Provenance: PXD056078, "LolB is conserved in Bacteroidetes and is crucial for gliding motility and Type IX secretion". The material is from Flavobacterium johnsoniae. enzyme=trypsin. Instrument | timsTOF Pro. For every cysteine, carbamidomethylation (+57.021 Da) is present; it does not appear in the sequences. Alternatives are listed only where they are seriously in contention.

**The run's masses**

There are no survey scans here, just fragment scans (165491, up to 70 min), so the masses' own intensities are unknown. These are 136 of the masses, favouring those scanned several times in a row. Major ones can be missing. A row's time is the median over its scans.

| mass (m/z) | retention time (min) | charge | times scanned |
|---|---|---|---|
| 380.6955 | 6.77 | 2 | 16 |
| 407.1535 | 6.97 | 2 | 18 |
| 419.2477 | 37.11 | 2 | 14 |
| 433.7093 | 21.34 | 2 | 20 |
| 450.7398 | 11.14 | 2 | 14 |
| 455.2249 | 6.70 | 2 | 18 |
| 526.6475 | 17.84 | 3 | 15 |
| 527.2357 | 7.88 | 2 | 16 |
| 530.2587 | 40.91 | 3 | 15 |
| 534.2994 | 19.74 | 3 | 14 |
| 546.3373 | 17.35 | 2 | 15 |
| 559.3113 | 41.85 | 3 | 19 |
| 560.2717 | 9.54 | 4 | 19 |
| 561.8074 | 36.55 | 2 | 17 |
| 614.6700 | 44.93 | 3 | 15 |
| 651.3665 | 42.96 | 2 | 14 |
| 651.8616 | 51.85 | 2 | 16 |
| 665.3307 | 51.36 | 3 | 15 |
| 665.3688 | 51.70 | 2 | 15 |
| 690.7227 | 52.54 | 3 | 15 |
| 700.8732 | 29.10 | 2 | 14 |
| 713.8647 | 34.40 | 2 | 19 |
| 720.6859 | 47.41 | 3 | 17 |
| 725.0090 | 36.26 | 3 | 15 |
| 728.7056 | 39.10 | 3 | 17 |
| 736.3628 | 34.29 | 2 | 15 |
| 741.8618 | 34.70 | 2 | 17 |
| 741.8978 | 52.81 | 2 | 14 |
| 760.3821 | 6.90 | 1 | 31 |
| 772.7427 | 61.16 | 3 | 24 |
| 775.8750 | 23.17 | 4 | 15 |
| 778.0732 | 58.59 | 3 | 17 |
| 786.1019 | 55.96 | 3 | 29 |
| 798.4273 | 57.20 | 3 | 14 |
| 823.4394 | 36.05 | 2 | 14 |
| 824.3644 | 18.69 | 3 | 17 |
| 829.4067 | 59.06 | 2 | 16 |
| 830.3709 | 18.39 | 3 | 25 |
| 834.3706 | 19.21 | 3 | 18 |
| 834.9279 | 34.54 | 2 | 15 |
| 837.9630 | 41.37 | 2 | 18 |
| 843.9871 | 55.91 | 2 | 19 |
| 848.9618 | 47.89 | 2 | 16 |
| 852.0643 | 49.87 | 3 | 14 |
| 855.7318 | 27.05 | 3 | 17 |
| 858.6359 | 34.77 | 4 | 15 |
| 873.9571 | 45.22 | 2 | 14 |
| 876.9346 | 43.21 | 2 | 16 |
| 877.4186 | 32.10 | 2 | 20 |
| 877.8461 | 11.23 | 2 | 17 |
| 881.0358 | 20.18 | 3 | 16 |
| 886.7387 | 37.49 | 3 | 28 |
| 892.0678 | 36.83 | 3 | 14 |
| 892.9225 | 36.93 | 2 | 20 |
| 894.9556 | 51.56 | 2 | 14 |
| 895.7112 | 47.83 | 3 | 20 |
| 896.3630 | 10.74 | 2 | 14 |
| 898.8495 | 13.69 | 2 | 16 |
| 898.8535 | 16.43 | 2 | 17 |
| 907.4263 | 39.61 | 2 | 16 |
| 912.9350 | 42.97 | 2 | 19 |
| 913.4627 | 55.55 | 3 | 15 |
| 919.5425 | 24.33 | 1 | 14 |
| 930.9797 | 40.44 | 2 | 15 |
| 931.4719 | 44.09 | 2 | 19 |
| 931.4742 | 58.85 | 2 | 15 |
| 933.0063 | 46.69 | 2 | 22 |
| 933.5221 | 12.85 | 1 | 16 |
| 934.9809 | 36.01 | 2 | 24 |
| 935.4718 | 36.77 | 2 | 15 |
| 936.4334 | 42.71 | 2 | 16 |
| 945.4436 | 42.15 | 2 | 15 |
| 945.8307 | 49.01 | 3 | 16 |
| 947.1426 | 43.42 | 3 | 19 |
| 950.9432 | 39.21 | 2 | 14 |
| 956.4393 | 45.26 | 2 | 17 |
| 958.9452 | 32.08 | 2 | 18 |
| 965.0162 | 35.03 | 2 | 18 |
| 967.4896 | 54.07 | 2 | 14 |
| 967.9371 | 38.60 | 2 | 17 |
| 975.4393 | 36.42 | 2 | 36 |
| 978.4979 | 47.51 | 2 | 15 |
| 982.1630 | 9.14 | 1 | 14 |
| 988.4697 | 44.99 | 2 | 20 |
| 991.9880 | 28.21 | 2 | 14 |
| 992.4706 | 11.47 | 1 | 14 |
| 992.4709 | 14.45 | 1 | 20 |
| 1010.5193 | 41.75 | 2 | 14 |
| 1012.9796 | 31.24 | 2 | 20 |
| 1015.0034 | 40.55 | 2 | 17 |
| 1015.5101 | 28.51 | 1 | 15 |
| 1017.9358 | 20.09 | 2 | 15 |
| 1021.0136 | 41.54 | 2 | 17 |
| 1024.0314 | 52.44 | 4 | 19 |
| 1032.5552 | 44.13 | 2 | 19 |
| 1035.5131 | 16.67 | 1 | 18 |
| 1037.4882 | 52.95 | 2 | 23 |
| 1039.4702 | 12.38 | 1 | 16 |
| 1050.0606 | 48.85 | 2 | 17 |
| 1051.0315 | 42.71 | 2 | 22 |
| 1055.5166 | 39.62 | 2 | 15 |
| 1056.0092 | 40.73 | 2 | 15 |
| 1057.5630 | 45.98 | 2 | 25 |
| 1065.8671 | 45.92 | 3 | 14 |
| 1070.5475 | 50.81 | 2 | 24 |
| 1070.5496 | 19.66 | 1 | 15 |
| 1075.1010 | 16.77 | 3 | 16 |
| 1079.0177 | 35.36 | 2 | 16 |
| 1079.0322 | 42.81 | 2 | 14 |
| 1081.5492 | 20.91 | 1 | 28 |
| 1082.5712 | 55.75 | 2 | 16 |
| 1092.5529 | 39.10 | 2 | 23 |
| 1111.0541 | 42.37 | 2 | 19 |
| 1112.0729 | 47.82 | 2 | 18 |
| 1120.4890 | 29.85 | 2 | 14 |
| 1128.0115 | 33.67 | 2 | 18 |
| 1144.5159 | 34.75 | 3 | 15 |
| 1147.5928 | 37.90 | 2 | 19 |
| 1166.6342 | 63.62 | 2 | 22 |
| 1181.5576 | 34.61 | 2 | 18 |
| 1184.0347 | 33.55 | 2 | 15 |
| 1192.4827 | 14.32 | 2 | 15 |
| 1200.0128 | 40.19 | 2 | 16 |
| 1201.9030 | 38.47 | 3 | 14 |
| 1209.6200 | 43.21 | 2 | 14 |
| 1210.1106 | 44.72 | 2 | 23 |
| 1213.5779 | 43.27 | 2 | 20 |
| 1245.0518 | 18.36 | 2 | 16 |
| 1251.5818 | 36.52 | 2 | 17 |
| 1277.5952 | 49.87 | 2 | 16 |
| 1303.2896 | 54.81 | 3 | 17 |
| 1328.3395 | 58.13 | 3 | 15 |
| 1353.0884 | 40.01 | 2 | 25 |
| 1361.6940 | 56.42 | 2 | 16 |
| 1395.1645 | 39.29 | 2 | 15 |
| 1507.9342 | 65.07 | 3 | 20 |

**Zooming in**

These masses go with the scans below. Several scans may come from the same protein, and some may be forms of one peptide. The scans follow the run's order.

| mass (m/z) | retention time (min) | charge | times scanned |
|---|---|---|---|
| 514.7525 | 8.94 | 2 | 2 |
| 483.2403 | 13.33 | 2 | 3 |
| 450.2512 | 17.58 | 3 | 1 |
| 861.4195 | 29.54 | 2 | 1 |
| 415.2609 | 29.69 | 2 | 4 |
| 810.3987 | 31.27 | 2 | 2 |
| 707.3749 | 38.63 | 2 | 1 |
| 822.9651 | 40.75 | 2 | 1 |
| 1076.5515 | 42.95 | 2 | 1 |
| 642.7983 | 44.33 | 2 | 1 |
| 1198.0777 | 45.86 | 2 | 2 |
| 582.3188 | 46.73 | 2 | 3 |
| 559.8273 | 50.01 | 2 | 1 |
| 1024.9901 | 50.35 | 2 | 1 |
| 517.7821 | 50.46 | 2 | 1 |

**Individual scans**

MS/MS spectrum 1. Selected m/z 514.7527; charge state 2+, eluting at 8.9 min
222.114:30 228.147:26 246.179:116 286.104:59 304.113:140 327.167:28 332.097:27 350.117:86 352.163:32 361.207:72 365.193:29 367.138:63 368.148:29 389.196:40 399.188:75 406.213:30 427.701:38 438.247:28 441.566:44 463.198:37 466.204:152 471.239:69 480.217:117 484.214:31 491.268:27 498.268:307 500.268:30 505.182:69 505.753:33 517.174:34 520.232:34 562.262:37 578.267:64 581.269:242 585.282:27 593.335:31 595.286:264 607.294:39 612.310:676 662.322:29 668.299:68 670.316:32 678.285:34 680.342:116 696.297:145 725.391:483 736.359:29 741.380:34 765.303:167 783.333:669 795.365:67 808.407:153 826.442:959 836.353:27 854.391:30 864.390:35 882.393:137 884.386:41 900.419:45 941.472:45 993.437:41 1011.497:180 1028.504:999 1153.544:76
Fragment ions:
* 246.179 = y2
* 361.207 = y3
* 498.268 = y4
* 612.310 = y5
* 725.391 = y6
* 826.442 = y7
* 941.472 = y8
* 471.239 = y8++
* 304.113 = b3
* 668.299 = b6
* 783.333 = b7
* 882.393 = b8
* 595.286 = y5-NH3
* 286.104 = b3-H2O
* 399.188 = b4-H2O
* 765.303 = b7-H2O
* 864.390 = b8-H2O
* 505.753 = precursor-H2O++
* 1028.504 = precursor
* 352.163 = internal HDV
* 365.193 = internal INH
* 367.138 = internal NHD
* 466.204 = internal NHDV
* 480.217 = internal INHD
Candidate sequences:
1. SDTINHDVK	99%

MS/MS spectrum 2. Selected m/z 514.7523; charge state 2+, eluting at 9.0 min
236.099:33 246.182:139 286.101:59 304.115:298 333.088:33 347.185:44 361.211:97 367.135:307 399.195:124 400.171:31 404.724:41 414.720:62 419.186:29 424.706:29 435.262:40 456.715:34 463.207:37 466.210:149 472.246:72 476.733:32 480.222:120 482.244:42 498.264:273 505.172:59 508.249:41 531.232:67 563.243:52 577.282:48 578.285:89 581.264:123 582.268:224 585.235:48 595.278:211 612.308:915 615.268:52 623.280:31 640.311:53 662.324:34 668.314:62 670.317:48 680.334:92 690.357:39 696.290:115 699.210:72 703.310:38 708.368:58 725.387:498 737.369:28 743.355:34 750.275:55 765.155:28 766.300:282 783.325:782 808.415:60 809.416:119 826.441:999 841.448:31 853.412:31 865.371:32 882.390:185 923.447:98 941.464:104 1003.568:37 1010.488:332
Same precursor as scan 1 and at about the same time. The peaks in common include that scan's b8, y2, y3, y4, y5, y6, y7 and y8.
Fragment ions:
* 246.182 = y2
* 361.211 = y3
* 498.264 = y4
* 612.308 = y5
* 725.387 = y6
* 826.441 = y7
* 941.464 = y8
* 304.115 = b3
* 531.232 = b5
* 783.325 = b7
* 882.390 = b8
* 595.278 = y5-NH3
* 708.368 = y6-NH3
* 809.416 = y7-NH3
* 404.724 = y7-H2O++
* 923.447 = y8-H2O
* 286.101 = b3-H2O
* 766.300 = b7-NH3
* 865.371 = b8-NH3
* 367.135 = internal NHD
* 480.222 = internal INHD
Candidate sequences:
1. SDTINHDVK	99%

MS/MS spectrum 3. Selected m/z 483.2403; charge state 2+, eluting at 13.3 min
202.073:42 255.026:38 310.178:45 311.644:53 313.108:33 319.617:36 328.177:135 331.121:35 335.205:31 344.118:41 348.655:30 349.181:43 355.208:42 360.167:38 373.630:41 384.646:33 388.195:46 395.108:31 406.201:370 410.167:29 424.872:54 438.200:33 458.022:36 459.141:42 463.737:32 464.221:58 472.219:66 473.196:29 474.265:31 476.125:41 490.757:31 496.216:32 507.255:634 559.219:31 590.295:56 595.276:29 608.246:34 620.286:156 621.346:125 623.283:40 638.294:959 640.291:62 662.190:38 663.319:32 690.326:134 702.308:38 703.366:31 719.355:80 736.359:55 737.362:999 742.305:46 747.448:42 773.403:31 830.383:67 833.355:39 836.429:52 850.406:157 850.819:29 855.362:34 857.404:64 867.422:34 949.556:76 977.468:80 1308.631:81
Fragment ions:
* 349.181 = y3
* 406.201 = y4
* 507.255 = y5
* 638.294 = y6
* 737.362 = y7
* 836.429 = y8
* 388.195 = y4-H2O
* 620.286 = y6-H2O
* 719.355 = y7-H2O
* 310.178 = b3-H2O
Candidate sequences:
1. EVVMTGSSR	99%
Probably mixed in: AAESNKNDFTTPR [z=3] - b5 473.196, y4 474.265, y6 736.359, y7 850.406

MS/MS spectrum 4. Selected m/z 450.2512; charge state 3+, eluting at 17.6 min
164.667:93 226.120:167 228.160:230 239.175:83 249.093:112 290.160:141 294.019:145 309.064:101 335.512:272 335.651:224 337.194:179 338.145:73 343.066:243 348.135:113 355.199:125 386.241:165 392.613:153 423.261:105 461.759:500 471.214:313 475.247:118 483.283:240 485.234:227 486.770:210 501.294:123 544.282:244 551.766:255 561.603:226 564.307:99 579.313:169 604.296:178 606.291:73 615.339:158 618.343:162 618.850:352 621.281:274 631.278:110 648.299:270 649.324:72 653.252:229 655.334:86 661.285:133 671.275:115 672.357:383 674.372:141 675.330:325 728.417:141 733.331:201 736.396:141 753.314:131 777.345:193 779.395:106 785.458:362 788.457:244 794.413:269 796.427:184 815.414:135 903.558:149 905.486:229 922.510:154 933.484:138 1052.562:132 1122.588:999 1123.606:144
Fragment ions:
* 501.294 = y4
* 615.339 = y5
* 672.357 = y6
* 785.458 = y7
* 922.510 = y8
* 461.759 = y8++
* 1122.588 = y10
* 618.343 = y11++
* 564.307 = b5
* 386.241 = y3-H2O
* 483.283 = y4-H2O
* 655.334 = y6-NH3
* 905.486 = y8-NH3
* 338.145 = internal AEH
* 355.199 = internal PEK
Candidate sequences:
1. LLAEHLGNPEKK	90%

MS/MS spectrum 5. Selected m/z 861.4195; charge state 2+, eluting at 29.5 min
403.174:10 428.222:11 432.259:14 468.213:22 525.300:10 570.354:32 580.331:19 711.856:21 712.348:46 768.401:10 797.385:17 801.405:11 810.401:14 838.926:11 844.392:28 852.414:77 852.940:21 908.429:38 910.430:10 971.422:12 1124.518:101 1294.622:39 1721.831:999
Fragment ions:
* 432.259 = y3
* 1124.518 = y9
* 1294.622 = y11
* 711.856 = y12++
* 768.401 = y13++
* 428.222 = b4
* 468.213 = b5-NH3
* 797.385 = b8-NH3
* 852.414 = precursor-H2O++
Candidate sequences:
1. EGIQGLSEEEAFKER	90%

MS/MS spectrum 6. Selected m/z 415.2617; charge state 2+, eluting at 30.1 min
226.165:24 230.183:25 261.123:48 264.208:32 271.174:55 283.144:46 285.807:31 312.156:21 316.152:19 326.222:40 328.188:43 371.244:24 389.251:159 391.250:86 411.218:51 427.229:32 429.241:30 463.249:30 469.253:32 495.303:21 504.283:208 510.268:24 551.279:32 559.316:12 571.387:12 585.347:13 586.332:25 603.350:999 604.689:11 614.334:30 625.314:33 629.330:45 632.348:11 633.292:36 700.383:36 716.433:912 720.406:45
Fragment ions:
* 389.251 = y3
* 504.283 = y4
* 603.350 = y5
* 716.433 = y6
* 271.174 = y2-NH3
* 371.244 = y3-H2O
* 585.347 = y5-H2O
* 316.152 = internal VDT
* 328.188 = internal LVD
Candidate sequences:
1. ILVDTLR	99%

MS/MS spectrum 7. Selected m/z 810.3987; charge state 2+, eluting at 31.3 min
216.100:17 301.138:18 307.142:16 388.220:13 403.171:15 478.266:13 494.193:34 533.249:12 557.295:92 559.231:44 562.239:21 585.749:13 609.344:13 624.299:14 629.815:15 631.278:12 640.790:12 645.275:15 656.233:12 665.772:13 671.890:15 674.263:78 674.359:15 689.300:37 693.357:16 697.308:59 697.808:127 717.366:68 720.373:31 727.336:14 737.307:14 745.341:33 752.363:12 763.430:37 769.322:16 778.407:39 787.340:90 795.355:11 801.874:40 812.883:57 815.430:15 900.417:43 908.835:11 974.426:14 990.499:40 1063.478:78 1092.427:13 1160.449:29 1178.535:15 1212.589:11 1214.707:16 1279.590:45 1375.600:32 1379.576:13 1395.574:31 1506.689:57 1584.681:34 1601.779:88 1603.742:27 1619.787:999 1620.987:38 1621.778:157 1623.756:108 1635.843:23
Fragment ions:
* 307.142 = y2
* 559.231 = y4
* 674.263 = y5
* 787.340 = y6
* 900.417 = y7
* 1063.478 = y8
* 1178.535 = y9
* 697.308 = y11++
* 1506.689 = y12
* 557.295 = b5
* 656.233 = y5-H2O
* 769.322 = y6-H2O
* 631.278 = y10-H2O++
* 1375.600 = y11-H2O
* 745.341 = y12-NH3++
* 815.430 = b7-H2O
* 801.874 = precursor-NH3++
Candidate sequences:
1. IINTDYLIDDHCK	90%

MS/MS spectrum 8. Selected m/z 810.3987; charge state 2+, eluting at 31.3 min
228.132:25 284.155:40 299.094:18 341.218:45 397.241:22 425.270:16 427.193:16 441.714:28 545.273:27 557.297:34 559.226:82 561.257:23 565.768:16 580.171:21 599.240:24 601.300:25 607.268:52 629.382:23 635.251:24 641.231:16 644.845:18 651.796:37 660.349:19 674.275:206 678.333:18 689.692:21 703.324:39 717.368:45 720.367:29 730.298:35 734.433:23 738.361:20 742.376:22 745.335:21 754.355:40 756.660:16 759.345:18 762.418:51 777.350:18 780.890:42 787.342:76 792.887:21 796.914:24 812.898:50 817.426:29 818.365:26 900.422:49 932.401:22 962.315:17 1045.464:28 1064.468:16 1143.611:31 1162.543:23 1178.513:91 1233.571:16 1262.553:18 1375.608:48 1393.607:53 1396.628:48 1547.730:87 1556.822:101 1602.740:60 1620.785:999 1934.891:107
The same precursor as scan 7 and at about the same time. The peaks in common include that scan's b5, y4, y6, y7 and y9.
Fragment ions:
* 559.226 = y4
* 787.342 = y6
* 900.422 = y7
* 1178.513 = y9
* 1393.607 = y11
* 341.218 = b3
* 557.297 = b5
* 720.367 = b6
* 441.714 = y7-H2O++
* 1045.464 = y8-H2O
* 1262.553 = y10-NH3
* 1375.608 = y11-H2O
* 745.335 = y12-NH3++
* 703.324 = b6-NH3
Candidate sequences:
1. IINTDYLIDDHCK	90%

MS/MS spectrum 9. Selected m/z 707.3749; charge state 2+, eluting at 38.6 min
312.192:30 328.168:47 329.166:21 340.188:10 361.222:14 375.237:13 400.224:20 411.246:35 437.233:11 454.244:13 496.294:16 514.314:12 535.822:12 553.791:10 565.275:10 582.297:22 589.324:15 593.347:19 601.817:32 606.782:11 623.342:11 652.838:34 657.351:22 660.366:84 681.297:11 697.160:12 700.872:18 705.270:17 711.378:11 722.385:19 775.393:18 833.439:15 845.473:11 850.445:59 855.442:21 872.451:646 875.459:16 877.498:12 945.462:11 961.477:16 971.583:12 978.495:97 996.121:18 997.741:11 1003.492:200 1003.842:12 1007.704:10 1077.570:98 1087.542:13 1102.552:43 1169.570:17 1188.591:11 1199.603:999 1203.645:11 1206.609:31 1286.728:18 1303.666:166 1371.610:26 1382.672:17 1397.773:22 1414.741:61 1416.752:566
Fragment ions:
* 361.222 = y3
* 589.324 = y5
* 660.366 = y6
* 775.393 = y7
* 872.451 = y8
* 1003.492 = y9
* 1102.552 = y10
* 1199.603 = y11
* 312.192 = b3
* 328.168 = internal PVM
Candidate sequences:
1. TLPVMPDAVESVR	99%

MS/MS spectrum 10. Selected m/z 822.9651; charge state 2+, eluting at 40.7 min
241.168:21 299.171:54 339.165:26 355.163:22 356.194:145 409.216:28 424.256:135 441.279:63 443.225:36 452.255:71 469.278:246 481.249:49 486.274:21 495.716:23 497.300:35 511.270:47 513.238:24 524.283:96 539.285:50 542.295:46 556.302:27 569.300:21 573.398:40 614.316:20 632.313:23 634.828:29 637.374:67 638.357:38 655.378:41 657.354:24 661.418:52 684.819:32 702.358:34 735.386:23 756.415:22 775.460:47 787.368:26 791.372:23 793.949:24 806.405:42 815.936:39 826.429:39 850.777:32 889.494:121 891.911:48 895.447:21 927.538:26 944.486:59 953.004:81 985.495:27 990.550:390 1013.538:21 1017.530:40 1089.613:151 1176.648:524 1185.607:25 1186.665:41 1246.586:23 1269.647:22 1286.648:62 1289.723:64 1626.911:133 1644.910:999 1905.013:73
Fragment ions:
* 573.398 = y5
* 775.460 = y7
* 889.494 = y8
* 990.550 = y9
* 1089.613 = y10
* 1176.648 = y11
* 1289.723 = y12
* 356.194 = b4
* 469.278 = b5
* 556.302 = b6
* 655.378 = b7
* 756.415 = b8
* 985.495 = b10
* 1185.607 = b12
* 1286.648 = b13
* 339.165 = b4-NH3
* 452.255 = b5-NH3
* 539.285 = b6-NH3
* 637.374 = b7-H2O
* 638.357 = b7-NH3
* 1269.647 = b13-NH3
* 441.279 = a5
* 1644.910 = precursor
* 299.171 = internal ANI
Candidate sequences:
1. LGANISVTNDSLTLVK	99%

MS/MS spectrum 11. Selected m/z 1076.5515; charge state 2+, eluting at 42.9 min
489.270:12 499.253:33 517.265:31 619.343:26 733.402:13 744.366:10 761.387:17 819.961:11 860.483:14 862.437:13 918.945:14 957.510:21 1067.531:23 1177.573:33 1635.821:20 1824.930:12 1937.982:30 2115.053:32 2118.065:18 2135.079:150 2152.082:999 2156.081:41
Fragment ions:
* 619.343 = y6
* 860.483 = y8
* 1177.573 = y11
* 1635.821 = y15
* 918.945 = y17++
* 1937.982 = y18
* 517.265 = b5
* 761.387 = b7
* 862.437 = b8
* 499.253 = b5-H2O
* 744.366 = b7-NH3
* 957.510 = b9-H2O
* 489.270 = a5
* 1067.531 = precursor-H2O++
* 2152.082 = precursor
Candidate sequences:
1. LTTNSPFTIDDSQLNITGSK	90%

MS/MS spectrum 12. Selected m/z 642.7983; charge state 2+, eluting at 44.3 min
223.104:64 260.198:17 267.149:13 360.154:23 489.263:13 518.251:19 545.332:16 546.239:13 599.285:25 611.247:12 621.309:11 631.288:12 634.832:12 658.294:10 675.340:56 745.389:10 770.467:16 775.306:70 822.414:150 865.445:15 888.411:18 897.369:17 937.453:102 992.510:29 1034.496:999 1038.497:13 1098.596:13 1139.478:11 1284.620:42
Fragment ions:
* 260.198 = y2
* 489.263 = y4
* 675.340 = y5
* 822.414 = y6
* 937.453 = y7
* 1034.496 = y8
* 599.285 = y9++
* 223.104 = a2
* 360.154 = internal PDF
* 546.239 = internal PDFW
* 775.306 = internal PDFWND
Candidate sequences:
1. SYPDFWNDLK	99%

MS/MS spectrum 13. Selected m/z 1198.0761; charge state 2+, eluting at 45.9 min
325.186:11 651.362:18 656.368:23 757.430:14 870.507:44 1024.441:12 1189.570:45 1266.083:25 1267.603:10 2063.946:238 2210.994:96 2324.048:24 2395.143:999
Fragment ions:
* 2063.946 = y19
* 2210.994 = y20
* 656.368 = b6
* 757.430 = b7
* 870.507 = b8
* 1189.570 = precursor-NH3++
* 2395.143 = precursor
* 325.186 = internal PNI
Candidate sequences:
1. ALFPNITLANTSNSDDSEVMQK	60%
2. something else	40%

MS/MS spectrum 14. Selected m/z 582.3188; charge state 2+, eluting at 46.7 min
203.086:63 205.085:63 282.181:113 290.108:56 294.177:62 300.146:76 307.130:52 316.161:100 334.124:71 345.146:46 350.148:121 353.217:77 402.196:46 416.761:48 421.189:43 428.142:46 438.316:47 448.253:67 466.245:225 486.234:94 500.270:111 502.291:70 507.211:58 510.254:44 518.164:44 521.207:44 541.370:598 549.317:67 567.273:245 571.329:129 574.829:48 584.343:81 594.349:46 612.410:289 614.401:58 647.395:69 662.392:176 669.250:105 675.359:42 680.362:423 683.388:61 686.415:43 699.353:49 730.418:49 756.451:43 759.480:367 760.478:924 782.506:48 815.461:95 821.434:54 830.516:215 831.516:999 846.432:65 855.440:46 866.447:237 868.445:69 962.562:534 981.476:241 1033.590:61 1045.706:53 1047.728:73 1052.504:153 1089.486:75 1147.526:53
Fragment ions:
* 541.370 = y5
* 612.410 = y6
* 759.480 = y7
* 830.516 = y8
* 203.086 = b2
* 334.124 = b3
Candidate sequences:
1. MAMAFAPLAIK	99%

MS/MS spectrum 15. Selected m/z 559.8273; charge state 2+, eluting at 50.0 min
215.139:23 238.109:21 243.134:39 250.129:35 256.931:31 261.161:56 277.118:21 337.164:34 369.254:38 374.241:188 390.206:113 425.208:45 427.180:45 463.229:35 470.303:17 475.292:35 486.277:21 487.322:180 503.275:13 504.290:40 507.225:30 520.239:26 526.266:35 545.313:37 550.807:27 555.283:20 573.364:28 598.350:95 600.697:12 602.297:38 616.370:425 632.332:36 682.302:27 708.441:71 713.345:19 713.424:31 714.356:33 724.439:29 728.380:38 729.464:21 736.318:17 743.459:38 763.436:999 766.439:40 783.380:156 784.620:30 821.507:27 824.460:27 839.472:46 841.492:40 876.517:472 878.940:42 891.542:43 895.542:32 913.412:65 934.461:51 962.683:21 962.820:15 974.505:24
Fragment ions:
* 374.241 = y3
* 487.322 = y4
* 616.370 = y5
* 763.436 = y6
* 876.517 = y7
* 243.134 = b2
* 632.332 = b5
* 470.303 = y4-NH3
* 598.350 = y5-H2O
* 215.139 = a2
* 261.161 = internal LF
* 277.118 = internal FE
* 390.206 = internal LFE
Candidate sequences:
1. ELLFEILNK	99%

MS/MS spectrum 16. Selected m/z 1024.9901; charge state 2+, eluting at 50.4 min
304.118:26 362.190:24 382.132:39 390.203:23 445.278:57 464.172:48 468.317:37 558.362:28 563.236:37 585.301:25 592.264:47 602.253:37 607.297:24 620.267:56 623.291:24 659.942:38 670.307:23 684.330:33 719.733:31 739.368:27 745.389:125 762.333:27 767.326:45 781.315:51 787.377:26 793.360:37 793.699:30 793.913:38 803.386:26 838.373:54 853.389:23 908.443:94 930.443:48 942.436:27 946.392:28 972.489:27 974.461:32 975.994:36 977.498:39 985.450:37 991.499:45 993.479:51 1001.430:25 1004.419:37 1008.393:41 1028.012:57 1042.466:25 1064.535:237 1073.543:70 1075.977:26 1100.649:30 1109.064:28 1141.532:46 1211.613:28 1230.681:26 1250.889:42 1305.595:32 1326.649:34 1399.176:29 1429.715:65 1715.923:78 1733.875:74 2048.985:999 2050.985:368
Fragment ions:
* 445.278 = y4
* 464.172 = b5
* 620.267 = b7
* 767.326 = b8
* 838.373 = b9
* 985.450 = b10
* 1042.466 = b11
* 1141.532 = b12
* 602.253 = b7-H2O
Candidate sequences:
1. GSGDFGVFAFGVYNGQIANK via the M+1 peak	75%
2. something else	25%

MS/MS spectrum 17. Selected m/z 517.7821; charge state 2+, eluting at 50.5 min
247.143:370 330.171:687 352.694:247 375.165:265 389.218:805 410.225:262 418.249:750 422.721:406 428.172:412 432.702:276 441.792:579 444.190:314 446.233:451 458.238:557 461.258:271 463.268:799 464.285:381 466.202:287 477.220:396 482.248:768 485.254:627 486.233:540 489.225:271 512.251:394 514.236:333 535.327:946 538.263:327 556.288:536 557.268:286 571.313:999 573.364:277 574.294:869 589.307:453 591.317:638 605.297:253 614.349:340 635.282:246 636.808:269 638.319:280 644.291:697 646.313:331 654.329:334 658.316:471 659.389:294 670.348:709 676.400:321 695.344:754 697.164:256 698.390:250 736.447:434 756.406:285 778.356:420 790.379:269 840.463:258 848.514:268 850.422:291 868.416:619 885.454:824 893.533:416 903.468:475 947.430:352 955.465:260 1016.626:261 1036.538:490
Fragment ions:
* 461.258 = y4
* 589.307 = y5
* 850.422 = y7
* 446.233 = b4
* 574.294 = b5
* 571.313 = y5-H2O
* 556.288 = b5-H2O
* 557.268 = b5-NH3
* 670.348 = b6-NH3
* 756.406 = b7-H2O
* 885.454 = b8-H2O
* 389.218 = internal FQI
Candidate sequences:
1. ALNFQISEL	98%

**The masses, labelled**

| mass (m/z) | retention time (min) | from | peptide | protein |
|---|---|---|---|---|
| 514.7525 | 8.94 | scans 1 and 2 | SDTINHDVK | aroA |
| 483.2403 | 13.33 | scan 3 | EVVMTGSSR | aroA |
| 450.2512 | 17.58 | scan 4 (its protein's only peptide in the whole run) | LLAEHLGNPEKK | Dihydrofolate synthase/folylpolyglutamate synthase (A0A1M5LHG5) (rests on one peptide) |
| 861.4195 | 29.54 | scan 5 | EGIQGLSEEEAFKER | 5'(3')-deoxyribonucleotidase (A0A1M6X1E4) |
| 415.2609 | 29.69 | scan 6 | ILVDTLR | aroA |
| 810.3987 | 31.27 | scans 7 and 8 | IINTDYLIDDHCK | 5'(3')-deoxyribonucleotidase (A0A1M6X1E4) |
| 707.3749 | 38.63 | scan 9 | TLPVMPDAVESVR | 5'(3')-deoxyribonucleotidase (A0A1M6X1E4) |
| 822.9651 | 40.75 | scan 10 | LGANISVTNDSLTLVK | aroA |
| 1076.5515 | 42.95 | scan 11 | LTTNSPFTIDDSQLNITGSK | aroA |
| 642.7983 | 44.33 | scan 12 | SYPDFWNDLK | aroA |
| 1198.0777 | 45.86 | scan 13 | ALFPNITLANTSNSDDSEVMQK (uncertain) | aroA, if the peptide is right |
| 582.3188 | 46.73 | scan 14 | MAMAFAPLAIK | aroA |
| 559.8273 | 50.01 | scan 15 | ELLFEILNK | 5'(3')-deoxyribonucleotidase (A0A1M6X1E4) |
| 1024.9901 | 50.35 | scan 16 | GSGDFGVFAFGVYNGQIANK via the M+1 peak (uncertain) | Phosphate-selective porin O and P (A0A1M7EWZ4), if the peptide is right |
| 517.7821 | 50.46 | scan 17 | ALNFQISEL | aroA |

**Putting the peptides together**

- Scans 1, 2, 3, 6, 10, 11, 12, 14 and 17: 8 peptides of 3-phosphoshikimate 1-carboxyvinyltransferase (aroA, A0A1M5T8M1). These scans cover residues 5-24, 88-96, 104-110, 334-358, 367-377 and 391-409 of its 409 residues. Scan 13 may belong here too.
- Scans 5, 7, 8, 9 and 15: 4 peptides of 5'(3')-deoxyribonucleotidase (SAMN05444388_102428, A0A1M6X1E4). These scans cover residues 36-59, 65-77 and 125-137 of its 177 residues.